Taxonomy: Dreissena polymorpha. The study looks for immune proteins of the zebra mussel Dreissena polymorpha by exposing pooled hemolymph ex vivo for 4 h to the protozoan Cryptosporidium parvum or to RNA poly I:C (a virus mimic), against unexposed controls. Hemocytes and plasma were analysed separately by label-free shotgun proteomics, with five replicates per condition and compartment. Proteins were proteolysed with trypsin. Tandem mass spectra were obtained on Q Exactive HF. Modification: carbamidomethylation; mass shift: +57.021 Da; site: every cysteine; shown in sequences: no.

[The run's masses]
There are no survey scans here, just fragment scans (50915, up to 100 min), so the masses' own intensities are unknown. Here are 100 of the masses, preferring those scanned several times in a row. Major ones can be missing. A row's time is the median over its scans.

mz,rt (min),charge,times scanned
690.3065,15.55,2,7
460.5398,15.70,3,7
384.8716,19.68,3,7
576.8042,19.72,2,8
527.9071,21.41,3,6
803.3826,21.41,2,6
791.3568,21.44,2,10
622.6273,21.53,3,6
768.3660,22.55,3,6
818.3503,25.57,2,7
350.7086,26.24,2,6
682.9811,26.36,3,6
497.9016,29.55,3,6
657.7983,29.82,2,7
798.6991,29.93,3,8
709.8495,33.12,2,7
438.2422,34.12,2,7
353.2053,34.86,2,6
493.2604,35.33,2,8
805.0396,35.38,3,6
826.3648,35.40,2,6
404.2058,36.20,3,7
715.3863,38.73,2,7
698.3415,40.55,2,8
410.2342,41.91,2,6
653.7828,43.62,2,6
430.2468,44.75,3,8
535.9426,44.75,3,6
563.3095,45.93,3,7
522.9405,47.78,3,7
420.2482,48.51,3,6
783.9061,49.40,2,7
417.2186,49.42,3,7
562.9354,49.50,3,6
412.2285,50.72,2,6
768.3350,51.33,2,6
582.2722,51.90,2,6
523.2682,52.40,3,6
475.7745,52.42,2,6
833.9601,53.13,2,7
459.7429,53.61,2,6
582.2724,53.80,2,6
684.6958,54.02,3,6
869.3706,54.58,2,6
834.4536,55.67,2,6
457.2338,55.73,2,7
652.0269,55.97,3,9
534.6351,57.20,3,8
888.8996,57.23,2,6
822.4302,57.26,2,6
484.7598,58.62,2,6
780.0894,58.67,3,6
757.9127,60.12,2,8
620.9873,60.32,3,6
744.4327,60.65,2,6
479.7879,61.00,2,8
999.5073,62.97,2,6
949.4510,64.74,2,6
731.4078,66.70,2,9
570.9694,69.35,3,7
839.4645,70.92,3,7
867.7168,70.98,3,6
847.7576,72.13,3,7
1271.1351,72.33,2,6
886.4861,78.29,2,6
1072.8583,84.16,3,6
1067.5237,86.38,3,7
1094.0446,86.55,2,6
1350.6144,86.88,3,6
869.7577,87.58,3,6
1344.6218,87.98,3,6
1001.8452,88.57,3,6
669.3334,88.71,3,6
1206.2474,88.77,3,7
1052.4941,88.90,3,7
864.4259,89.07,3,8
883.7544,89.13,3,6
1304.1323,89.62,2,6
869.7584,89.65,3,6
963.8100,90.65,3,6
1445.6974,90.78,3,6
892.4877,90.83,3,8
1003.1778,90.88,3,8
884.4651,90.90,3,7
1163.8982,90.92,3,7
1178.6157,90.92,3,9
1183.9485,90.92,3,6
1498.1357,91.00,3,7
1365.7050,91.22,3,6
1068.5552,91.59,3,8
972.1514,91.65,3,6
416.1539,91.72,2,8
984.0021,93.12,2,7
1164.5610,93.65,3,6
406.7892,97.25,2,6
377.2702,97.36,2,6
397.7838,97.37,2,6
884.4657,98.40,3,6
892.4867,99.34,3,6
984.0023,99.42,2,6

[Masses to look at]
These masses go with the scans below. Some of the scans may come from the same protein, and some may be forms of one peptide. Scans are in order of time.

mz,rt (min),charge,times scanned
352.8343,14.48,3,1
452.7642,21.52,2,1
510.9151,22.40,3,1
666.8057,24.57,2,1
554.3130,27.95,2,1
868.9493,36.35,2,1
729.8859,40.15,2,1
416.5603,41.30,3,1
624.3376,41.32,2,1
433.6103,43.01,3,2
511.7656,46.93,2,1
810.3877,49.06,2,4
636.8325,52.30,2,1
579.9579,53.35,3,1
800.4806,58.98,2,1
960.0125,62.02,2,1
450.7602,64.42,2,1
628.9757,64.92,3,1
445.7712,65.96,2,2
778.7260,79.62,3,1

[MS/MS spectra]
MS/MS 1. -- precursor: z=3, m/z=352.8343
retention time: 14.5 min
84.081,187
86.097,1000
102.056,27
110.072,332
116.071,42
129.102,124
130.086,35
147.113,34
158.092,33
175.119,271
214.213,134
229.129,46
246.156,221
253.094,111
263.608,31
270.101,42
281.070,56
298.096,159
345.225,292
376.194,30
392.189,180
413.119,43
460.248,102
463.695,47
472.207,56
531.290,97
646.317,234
Call: LCHDADVAR
How sure: very strong, 99%
Source protein: Uroporphyrinogen decarboxylase (DPMN_083574, A0A9D4BB84)
Peaks accounted for: y1+ 175.119 | y2+ 246.156 | y3+ 345.225 | y4+ 460.248 | y5+ 531.290 | y6+ 646.317 | y7++ 392.189 | y8++ 472.207 | b4++ 263.608 | y1-NH3+ 158.092 | y2-NH3+ 229.129 | y8-NH3++ 463.695 | internal HD 253.094 | internal CH-CO 270.101 | internal CH 298.096 | imm. L/I 86.097 | imm. H 110.072

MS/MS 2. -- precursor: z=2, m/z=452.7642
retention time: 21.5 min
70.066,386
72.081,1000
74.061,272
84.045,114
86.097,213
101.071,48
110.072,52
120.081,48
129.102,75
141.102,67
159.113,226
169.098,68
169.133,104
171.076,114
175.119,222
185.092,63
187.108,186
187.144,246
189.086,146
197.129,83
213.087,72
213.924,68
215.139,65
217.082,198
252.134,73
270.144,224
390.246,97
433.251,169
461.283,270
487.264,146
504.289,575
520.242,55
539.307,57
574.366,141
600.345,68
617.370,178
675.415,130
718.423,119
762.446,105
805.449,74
Call: VSTLASK(+43.01)R
How sure: strong, 90%
Source protein: Ig-like domain-containing protein (DPMN_123810, A0A9D4GV61)
Peaks accounted for: y1+ 175.119 | y3+ 433.251 | y4+ 504.289 | y5+ 617.370 | y6+ 718.423 | y7+ 805.449 | b2+ 187.108 | y4-NH3+ 487.264 | y5-NH3+ 600.345 | b2-H2O+ 169.098 | b3-H2O+ 270.144 | a2+ 159.113 | internal ST-H2O 171.076 | internal TL-CO 187.144 | internal ST 189.086 | internal TL-H2O 197.129 | internal TL 215.139 | imm. V 72.081 | imm. T 74.061 | imm. L/I 86.097

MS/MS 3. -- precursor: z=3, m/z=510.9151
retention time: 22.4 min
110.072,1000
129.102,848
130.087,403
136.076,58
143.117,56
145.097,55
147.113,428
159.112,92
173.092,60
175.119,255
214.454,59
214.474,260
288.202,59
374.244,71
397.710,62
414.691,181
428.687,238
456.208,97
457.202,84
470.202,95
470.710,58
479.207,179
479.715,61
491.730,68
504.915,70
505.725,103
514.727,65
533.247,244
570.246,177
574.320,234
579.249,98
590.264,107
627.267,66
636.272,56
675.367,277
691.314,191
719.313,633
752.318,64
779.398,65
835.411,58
Call: NRFDGEHTAENLK
How sure: very strong, 99%
Source protein: Protein disulfide-isomerase (DPMN_032325, A0A9D4M3R1)
Peaks accounted for: y1+ 147.113 | y3+ 374.244 | y5+ 574.320 | y6+ 675.367 | b4+ 533.247 | b5+ 590.264 | b6+ 719.313 | b7++ 428.687 | b8++ 479.207 | b9++ 514.727 | b10++ 579.249 | b11++ 636.272 | y1-H2O+ 129.102 | y1-NH3+ 130.087 | y7-H2O++ 397.710 | b8-H2O++ 470.202 | b9-H2O++ 505.725 | b10-H2O++ 570.246 | b11-H2O++ 627.267 | a6+ 691.314 | parent-H2O+++ 504.915 | internal TA-CO 145.097 | internal TA 173.092 | imm. H 110.072

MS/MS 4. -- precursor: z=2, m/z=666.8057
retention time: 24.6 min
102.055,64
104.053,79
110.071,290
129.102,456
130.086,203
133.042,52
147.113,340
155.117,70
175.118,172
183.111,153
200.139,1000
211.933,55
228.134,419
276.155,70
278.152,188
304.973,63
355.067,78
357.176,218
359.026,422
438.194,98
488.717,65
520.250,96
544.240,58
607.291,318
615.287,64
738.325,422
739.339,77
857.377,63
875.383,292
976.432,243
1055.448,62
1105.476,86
Call: NLETHMSNQMK
How sure: very strong, 99%
Source protein: C-type lectin domain-containing protein (DPMN_160542, A0A9D4ENN9)
Peaks accounted for: y1+ 147.113 | y2+ 278.152 | y4+ 520.250 | y5+ 607.291 | y6+ 738.325 | y7+ 875.383 | y7++ 438.194 | y8+ 976.432 | y8++ 488.717 | y9+ 1105.476 | b2+ 228.134 | b3+ 357.176 | b9+ 1055.448 | y1-H2O+ 129.102 | y1-NH3+ 130.086 | y7-H2O+ 857.377 | y9-H2O++ 544.240 | a2+ 200.139 | imm. E 102.055 | imm. M 104.053 | imm. H 110.071

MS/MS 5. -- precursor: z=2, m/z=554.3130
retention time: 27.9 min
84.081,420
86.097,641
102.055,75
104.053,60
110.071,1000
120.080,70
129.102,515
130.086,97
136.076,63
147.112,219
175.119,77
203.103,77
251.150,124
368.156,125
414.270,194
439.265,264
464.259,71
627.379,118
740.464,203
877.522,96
Call: TEHLVNPGIK
How sure: very strong, 99%
Source protein: Phosphotransferase (DPMN_066706, A0A9D3YYE7)
Peaks accounted for: y1+ 147.112 | y4+ 414.270 | y6+ 627.379 | y7+ 740.464 | y8+ 877.522 | y8++ 439.265 | b3+ 368.156 | y1-H2O+ 129.102 | y1-NH3+ 130.086 | a2+ 203.103 | internal HL 251.150 | internal HLVN 464.259 | imm. K-NH3 84.081 | imm. L/I 86.097 | imm. E 102.055 | imm. H 110.071

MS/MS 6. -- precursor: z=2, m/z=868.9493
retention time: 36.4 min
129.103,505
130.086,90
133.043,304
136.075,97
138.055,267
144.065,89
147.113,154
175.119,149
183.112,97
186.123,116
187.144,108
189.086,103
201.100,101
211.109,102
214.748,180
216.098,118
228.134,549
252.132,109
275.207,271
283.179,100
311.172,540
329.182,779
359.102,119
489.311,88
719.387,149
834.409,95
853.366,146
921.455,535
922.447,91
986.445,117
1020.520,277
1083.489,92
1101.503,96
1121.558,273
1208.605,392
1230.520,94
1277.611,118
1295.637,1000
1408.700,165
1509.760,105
Call: LNTLSSTVSDTEVDKK
How sure: very strong, 99%
Source protein: C-type lectin domain-containing protein (DPMN_160542, A0A9D4ENN9)
Peaks accounted for: y1+ 147.113 | y2+ 275.207 | y4+ 489.311 | y6+ 719.387 | y7+ 834.409 | y8+ 921.455 | y9+ 1020.520 | y10+ 1121.558 | y11+ 1208.605 | y12+ 1295.637 | y13+ 1408.700 | y14+ 1509.760 | b2+ 228.134 | b3+ 329.182 | y1-H2O+ 129.103 | y1-NH3+ 130.086 | y12-H2O+ 1277.611 | b2-NH3+ 211.109 | b3-H2O+ 311.172 | internal ST 189.086 | internal NT 216.098

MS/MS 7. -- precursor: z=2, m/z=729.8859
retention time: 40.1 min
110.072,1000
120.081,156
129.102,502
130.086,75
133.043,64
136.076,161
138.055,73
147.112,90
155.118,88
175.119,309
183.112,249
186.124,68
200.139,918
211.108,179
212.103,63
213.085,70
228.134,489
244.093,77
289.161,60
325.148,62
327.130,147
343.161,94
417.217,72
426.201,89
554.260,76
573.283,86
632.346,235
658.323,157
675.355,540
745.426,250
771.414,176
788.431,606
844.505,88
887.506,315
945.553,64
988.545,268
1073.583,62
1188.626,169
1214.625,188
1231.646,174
Call: NLDQTVISK(+43.01)QNR
How sure: strong, 90%
Source protein: C-type lectin domain-containing protein (DPMN_160542, A0A9D4ENN9)
Peaks accounted for: y1+ 175.119 | y2+ 289.161 | y3+ 417.217 | y5+ 675.355 | y6+ 788.431 | y7+ 887.506 | y8+ 988.545 | y10+ 1231.646 | b2+ 228.134 | b3+ 343.161 | y5-NH3+ 658.323 | y6-NH3+ 771.414 | y10-NH3+ 1214.625 | b2-NH3+ 211.108 | b3-H2O+ 325.148 | b5-H2O+ 554.260 | a2+ 200.139 | internal DQ 244.093

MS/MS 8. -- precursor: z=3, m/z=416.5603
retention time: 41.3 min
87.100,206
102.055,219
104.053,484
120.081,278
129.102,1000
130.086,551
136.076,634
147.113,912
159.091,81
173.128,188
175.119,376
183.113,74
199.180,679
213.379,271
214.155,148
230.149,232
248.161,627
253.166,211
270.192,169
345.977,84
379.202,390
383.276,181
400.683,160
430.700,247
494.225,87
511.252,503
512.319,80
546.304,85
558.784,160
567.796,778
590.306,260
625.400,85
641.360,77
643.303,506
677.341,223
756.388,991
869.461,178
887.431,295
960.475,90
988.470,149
Call: LIRLEEDMTK
How sure: very strong, 99%
Source protein: Protein disulfide-isomerase (DPMN_032325, A0A9D4M3R1)
Peaks accounted for: y1+ 147.113 | y2+ 248.161 | y3+ 379.202 | y4+ 494.225 | y8++ 511.252 | y9++ 567.796 | b3+ 383.276 | b5+ 625.400 | b7+ 869.461 | y1-H2O+ 129.102 | y1-NH3+ 130.086 | y2-H2O+ 230.149 | y9-H2O++ 558.784 | a2+ 199.180 | internal IR 270.192 | internal IRLE 512.319 | imm. E 102.055 | imm. M 104.053

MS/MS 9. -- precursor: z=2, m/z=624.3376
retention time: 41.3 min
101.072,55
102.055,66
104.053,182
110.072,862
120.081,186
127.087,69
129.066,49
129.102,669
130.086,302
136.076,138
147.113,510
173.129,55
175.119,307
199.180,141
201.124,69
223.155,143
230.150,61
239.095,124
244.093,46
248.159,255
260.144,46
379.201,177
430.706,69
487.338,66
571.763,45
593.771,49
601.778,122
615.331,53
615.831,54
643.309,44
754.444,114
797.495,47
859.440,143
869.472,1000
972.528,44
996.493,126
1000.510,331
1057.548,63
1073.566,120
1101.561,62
The same neutral mass as scan 8, in a different charge state and at about the same time. The peaks in common include that scan's b7+, y1+, y2+ and y3+.
Call: LIRLEEDMTK
How sure: strong, 90%
Source protein: Protein disulfide-isomerase (DPMN_032325, A0A9D4M3R1)
Peaks accounted for: y1+ 147.113 | y2+ 248.159 | y3+ 379.201 | b6+ 754.444 | b7+ 869.472 | b8+ 1000.510 | b9+ 1101.561 | y1-H2O+ 129.102 | y1-NH3+ 130.086 | y2-H2O+ 230.150 | a2+ 199.180 | a9+ 1073.566 | parent-H2O++ 615.331 | imm. E 102.055 | imm. M 104.053 | parent-H2O++ iso1 615.831

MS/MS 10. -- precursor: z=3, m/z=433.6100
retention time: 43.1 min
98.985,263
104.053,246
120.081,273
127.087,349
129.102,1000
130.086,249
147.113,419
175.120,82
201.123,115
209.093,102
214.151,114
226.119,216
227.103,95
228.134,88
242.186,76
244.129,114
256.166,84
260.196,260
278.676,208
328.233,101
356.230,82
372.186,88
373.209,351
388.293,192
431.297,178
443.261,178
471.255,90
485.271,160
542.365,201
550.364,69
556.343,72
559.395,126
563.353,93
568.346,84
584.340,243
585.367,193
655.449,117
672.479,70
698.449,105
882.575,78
Call: TTLVGIIKIDPK as its M+1 isotope
How sure: very weak, 35%
Lower-ranked matches: KVPTKPLM(+15.99)KIK (very weak, 10%)
The evidence is split between these peptides.
Source protein: WASH complex subunit strumpellin (DPMN_091660, A0A9D4L0X5), if the peptide is right
Peaks accounted for under the best match: y1+ 147.113 | b6+ 585.367 | b7+ 698.449 | y1-H2O+ 129.102 | y1-NH3+ 130.086

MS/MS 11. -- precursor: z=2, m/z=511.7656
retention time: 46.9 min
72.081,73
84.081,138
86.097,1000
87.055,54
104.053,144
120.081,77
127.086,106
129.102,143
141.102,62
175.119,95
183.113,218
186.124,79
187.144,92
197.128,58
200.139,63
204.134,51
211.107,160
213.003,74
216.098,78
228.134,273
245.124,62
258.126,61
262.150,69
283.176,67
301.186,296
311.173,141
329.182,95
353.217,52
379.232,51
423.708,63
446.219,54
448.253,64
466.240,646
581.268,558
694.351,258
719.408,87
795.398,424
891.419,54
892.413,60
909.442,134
Call: LNTLDGFSR
How sure: very strong, 99%
Source protein: C-type lectin domain-containing protein (DPMN_160542, A0A9D4ENN9)
Peaks accounted for: y1+ 175.119 | y2+ 262.150 | y4+ 466.240 | y5+ 581.268 | y6+ 694.351 | y7+ 795.398 | y8+ 909.442 | b2+ 228.134 | b3+ 329.182 | y2-NH3+ 245.124 | y8-NH3+ 892.413 | y8-H2O++ 446.219 | b2-NH3+ 211.107 | b3-H2O+ 311.173 | a2+ 200.139 | a3+ 301.186 | internal NT 216.098 | imm. L/I 86.097 | imm. N 87.055 | imm. F 120.081

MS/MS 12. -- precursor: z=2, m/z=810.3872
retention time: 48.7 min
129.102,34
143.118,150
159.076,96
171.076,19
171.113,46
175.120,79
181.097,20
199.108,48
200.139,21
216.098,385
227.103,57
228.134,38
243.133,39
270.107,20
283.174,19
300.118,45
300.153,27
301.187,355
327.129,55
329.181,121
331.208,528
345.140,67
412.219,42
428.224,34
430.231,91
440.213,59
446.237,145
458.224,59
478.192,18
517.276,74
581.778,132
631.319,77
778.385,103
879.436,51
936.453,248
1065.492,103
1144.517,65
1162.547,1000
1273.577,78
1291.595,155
Call: AKEELNEM(+15.99)NVK(+27.99)DR
How sure: very weak, 30%
Source protein: CRAL-TRIO domain-containing protein (DPMN_134843, A0A9D4G0U3), if the peptide is right
Peaks accounted for: y1+ 175.120 | y3+ 446.237 | y9+ 1162.547 | y9++ 581.778 | y10+ 1291.595 | b2+ 200.139 | b3+ 329.181 | b4+ 458.224 | y3-H2O+ 428.224 | y10-H2O+ 1273.577 | b4-H2O+ 440.213 | a3+ 301.187 | a4+ 430.231 | parent-CH4SO++ 778.385 | internal LN 228.134 | internal EL 243.133

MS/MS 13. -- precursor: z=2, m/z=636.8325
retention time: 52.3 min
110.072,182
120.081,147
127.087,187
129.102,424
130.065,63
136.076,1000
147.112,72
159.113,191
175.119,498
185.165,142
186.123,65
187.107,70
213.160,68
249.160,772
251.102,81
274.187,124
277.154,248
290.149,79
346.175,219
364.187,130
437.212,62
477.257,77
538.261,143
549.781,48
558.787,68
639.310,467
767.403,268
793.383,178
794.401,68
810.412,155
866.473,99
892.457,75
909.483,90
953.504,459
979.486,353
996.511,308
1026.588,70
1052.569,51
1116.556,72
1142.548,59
Call: IYSVK(+43.01)TTFDR
How sure: strong, 90%
Source protein: Ig-like domain-containing protein (DPMN_123810, A0A9D4GV61)
Peaks accounted for: y1+ 175.119 | y2+ 290.149 | y3+ 437.212 | y4+ 538.261 | y5+ 639.310 | y6+ 810.412 | y7+ 909.483 | y8+ 996.511 | b2+ 277.154 | b3+ 364.187 | b9++ 549.781 | y6-NH3+ 793.383 | y7-NH3+ 892.457 | y8-NH3+ 979.486 | y9-NH3+ 1142.548 | b3-H2O+ 346.175 | a2+ 249.160 | internal SV-CO 159.113 | internal SV 187.107 | internal YS 251.102 | imm. F 120.081 | imm. Y 136.076

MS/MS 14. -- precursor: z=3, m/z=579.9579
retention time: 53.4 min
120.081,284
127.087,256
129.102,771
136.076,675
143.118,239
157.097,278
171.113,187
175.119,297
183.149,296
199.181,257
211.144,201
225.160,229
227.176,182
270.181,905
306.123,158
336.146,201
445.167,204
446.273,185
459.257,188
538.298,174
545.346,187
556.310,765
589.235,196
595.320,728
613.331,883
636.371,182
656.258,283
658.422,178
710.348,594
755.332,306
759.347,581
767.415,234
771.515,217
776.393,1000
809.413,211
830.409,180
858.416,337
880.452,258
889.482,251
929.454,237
Call: MGREDVAVAVDGSLYR
How sure: very strong, 99%
Source protein: Phosphotransferase (DPMN_066706, A0A9D3YYE7)
Peaks accounted for: y1+ 175.119 | y4+ 538.298 | y5+ 595.320 | y6+ 710.348 | y7+ 809.413 | y8+ 880.452 | b5+ 589.235 | b7+ 759.347 | b8+ 858.416 | b9+ 929.454 | b6-NH3++ 336.146 | internal VAV 270.181 | imm. Y 136.076

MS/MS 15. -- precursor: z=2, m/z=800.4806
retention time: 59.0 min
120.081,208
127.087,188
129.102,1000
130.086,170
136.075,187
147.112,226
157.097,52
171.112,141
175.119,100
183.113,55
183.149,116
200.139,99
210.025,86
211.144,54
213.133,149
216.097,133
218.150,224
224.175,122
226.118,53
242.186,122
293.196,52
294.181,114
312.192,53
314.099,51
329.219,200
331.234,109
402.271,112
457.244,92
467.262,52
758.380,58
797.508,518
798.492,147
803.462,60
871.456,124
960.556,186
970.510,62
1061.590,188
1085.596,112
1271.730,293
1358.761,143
Call: KLSPLTYPQGLALAK
How sure: very strong, 99%
Source protein: Uncharacterized protein (DPMN_034736, A0A9D4M814)
Peaks accounted for: y1+ 147.112 | y2+ 218.150 | y3+ 331.234 | y4+ 402.271 | y9+ 960.556 | y10+ 1061.590 | y12+ 1271.730 | y13+ 1358.761 | b2+ 242.186 | b3+ 329.219 | b7+ 803.462 | b10+ 1085.596 | y1-H2O+ 129.102 | y1-NH3+ 130.086 | y2-H2O+ 200.139 | b2-H2O+ 224.175 | b3-NH3+ 312.192 | internal GL 171.112 | internal PL-CO 183.149 | internal PL 211.144 | internal PQ 226.118 | internal PQGLA 467.262 | imm. Y 136.075

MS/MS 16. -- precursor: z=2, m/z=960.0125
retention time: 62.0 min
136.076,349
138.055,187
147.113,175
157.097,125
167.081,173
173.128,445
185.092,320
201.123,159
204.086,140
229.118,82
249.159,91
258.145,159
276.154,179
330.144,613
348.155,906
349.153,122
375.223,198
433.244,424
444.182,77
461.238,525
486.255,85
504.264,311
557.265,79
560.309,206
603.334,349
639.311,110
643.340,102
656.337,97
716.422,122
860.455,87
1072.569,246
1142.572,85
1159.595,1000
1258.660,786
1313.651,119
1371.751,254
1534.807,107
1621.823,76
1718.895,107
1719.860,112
Call: TVPSYIVSNNQIVEVEK
How sure: very strong, 99%
Source protein: Uncharacterized protein (DPMN_101512, A0A9D4RA48)
Peaks accounted for: y1+ 147.113 | y2+ 276.154 | y3+ 375.223 | y4+ 504.264 | y5+ 603.334 | y6+ 716.422 | y9+ 1072.569 | y10+ 1159.595 | y11+ 1258.660 | y12+ 1371.751 | y13+ 1534.807 | y14+ 1621.823 | y15+ 1718.895 | b2+ 201.123 | y2-H2O+ 258.145 | y4-H2O+ 486.255 | y10-NH3+ 1142.572 | b6-H2O+ 643.340 | a2+ 173.128 | internal PS-CO 157.097 | internal PS-H2O 167.081 | internal PS 185.092 | internal VE 229.118 | internal PSY-H2O 330.144 | internal PSY 348.155 | internal SNNQ 444.182 | internal PSYI 461.238 | internal PSYIV 560.309 | imm. Y 136.076

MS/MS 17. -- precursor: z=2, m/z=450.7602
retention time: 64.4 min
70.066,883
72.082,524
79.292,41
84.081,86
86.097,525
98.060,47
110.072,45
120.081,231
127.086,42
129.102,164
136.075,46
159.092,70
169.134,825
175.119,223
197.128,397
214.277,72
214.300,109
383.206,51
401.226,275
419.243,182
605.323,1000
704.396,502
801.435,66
Call: VPVWLMR
How sure: very strong, 99%
Source protein: Uroporphyrinogen decarboxylase (DPMN_083574, A0A9D4BB84)
Peaks accounted for: y1+ 175.119 | y3+ 419.243 | y4+ 605.323 | y5+ 704.396 | y6+ 801.435 | y6++ 401.226 | b2+ 197.128 | a2+ 169.134 | internal PVW 383.206 | imm. P 70.066 | imm. V 72.082 | imm. L/I 86.097 | imm. W 159.092

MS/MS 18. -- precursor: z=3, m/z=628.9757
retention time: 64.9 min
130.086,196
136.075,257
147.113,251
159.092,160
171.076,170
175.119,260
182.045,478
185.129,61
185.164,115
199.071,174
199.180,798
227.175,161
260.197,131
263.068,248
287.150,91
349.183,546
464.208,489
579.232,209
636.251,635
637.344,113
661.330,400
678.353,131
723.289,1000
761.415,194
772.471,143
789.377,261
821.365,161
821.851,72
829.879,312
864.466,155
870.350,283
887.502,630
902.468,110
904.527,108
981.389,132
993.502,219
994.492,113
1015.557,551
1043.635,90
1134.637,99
Call: LIFRLEDQFSGDDSSR
How sure: very strong, 99%
Source protein: NTR domain-containing protein (DPMN_153652, A0A9D4FQB4)
Peaks accounted for: y1+ 175.119 | y3+ 349.183 | y4+ 464.208 | y5+ 579.232 | y6+ 636.251 | y7+ 723.289 | y8+ 870.350 | y14++ 829.879 | b2+ 227.175 | b6+ 772.471 | b7+ 887.502 | b8+ 1015.557 | y9-NH3+ 981.389 | y14-NH3++ 821.365 | a2+ 199.180

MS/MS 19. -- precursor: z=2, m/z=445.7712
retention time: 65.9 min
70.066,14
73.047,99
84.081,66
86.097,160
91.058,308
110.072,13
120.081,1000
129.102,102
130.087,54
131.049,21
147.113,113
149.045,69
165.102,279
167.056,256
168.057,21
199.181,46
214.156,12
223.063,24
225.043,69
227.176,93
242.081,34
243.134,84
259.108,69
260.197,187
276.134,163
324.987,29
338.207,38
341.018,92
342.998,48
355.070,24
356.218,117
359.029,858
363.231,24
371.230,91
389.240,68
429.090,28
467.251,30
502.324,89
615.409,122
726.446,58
Call: FQILELK
How sure: strong, 90%
Source protein: C-type lectin domain-containing protein (DPMN_160542, A0A9D4ENN9)
Peaks accounted for: y1+ 147.113 | y2+ 260.197 | y3+ 389.240 | y4+ 502.324 | y5+ 615.409 | b2+ 276.134 | y1-H2O+ 129.102 | y1-NH3+ 130.087 | y3-H2O+ 371.230 | y6-NH3+ 726.446 | y6-H2O++ 363.231 | b2-NH3+ 259.108 | internal IL-CO 199.181 | internal IL 227.176 | internal LE 243.134 | internal ILE-H2O 338.207 | internal ILE 356.218 | imm. K-NH3 84.081 | imm. L/I 86.097 | imm. F 120.081

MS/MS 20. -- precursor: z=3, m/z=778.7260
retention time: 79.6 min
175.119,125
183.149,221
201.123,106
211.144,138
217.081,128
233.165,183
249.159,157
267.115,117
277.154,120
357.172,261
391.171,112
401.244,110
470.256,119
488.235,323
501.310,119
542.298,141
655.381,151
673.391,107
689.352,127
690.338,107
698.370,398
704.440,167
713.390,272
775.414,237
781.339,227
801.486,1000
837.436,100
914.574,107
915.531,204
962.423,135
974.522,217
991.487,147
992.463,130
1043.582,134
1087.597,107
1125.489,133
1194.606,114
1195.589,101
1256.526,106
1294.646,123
Call: HALNGQCPLFGFSGAPWTLMK as its M+2 isotope
How sure: weak, 60%
Source protein: Uroporphyrinogen decarboxylase (DPMN_083574, A0A9D4BB84), if the peptide is right
Peaks accounted for: y6+ 775.414 | y11+ 1194.606 | b7+ 781.339 | b7++ 391.171 | b9+ 991.487 | b11+ 1195.589

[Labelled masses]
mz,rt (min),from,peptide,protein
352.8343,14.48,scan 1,LCHDADVAR,Uroporphyrinogen decarboxylase (A0A9D4BB84)
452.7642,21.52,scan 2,VSTLASK(+43.01)R,Ig-like domain-containing protein (A0A9D4GV61)
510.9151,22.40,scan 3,NRFDGEHTAENLK,Protein disulfide-isomerase (A0A9D4M3R1)
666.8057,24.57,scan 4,NLETHMSNQMK,C-type lectin domain-containing protein (A0A9D4ENN9)
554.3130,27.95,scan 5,TEHLVNPGIK,Phosphotransferase (A0A9D3YYE7)
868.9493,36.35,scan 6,LNTLSSTVSDTEVDKK,C-type lectin domain-containing protein (A0A9D4ENN9)
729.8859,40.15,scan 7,NLDQTVISK(+43.01)QNR,C-type lectin domain-containing protein (A0A9D4ENN9)
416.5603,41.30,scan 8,LIRLEEDMTK,Protein disulfide-isomerase (A0A9D4M3R1)
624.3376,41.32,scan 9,LIRLEEDMTK,Protein disulfide-isomerase (A0A9D4M3R1)
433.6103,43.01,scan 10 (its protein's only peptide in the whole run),TTLVGIIKIDPK as its M+1 isotope (only a guess),"WASH complex subunit strumpellin (A0A9D4L0X5), if the peptide is right (rests on one peptide)"
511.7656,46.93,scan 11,LNTLDGFSR,C-type lectin domain-containing protein (A0A9D4ENN9)
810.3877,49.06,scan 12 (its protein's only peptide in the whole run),AKEELNEM(+15.99)NVK(+27.99)DR (only a guess),"CRAL-TRIO domain-containing protein (A0A9D4G0U3), if the peptide is right (rests on one peptide)"
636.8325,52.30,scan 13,IYSVK(+43.01)TTFDR,Ig-like domain-containing protein (A0A9D4GV61)
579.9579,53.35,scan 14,MGREDVAVAVDGSLYR,Phosphotransferase (A0A9D3YYE7)
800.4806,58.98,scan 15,KLSPLTYPQGLALAK,Uncharacterized protein (A0A9D4M814)
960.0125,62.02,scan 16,TVPSYIVSNNQIVEVEK,Uncharacterized protein (A0A9D4RA48)
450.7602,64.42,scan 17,VPVWLMR,Uroporphyrinogen decarboxylase (A0A9D4BB84)
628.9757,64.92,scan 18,LIFRLEDQFSGDDSSR,NTR domain-containing protein (A0A9D4FQB4)
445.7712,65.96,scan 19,FQILELK,C-type lectin domain-containing protein (A0A9D4ENN9)
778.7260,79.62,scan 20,HALNGQCPLFGFSGAPWTLMK as its M+2 isotope (uncertain),"Uroporphyrinogen decarboxylase (A0A9D4BB84), if the peptide is right"

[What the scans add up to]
- Scans 1 and 17: 2 peptides of Uroporphyrinogen decarboxylase (DPMN_083574, A0A9D4BB84). These scans cover residues 63-69 and 155-163 of its 402 residues. Scan 20 may belong here too.
- Scans 2 and 13: 2 peptides of Ig-like domain-containing protein (DPMN_123810, A0A9D4GV61). These scans cover residues 82-99 of its 488 residues.
- Scans 3, 8 and 9: 2 peptides of Protein disulfide-isomerase (DPMN_032325, A0A9D4M3R1). These scans cover residues 211-223 and 313-322 of its 505 residues.
- Scans 4, 6, 7, 11 and 19: 5 peptides of C-type lectin domain-containing protein (DPMN_160542, A0A9D4ENN9). These scans cover residues 51-57, 109-124, 265-287 and 306-314 of its 459 residues.
- Scans 5 and 14: 2 peptides of Phosphotransferase (DPMN_066706, A0A9D3YYE7). These scans cover residues 1-16 and 29-38 of its 84 residues.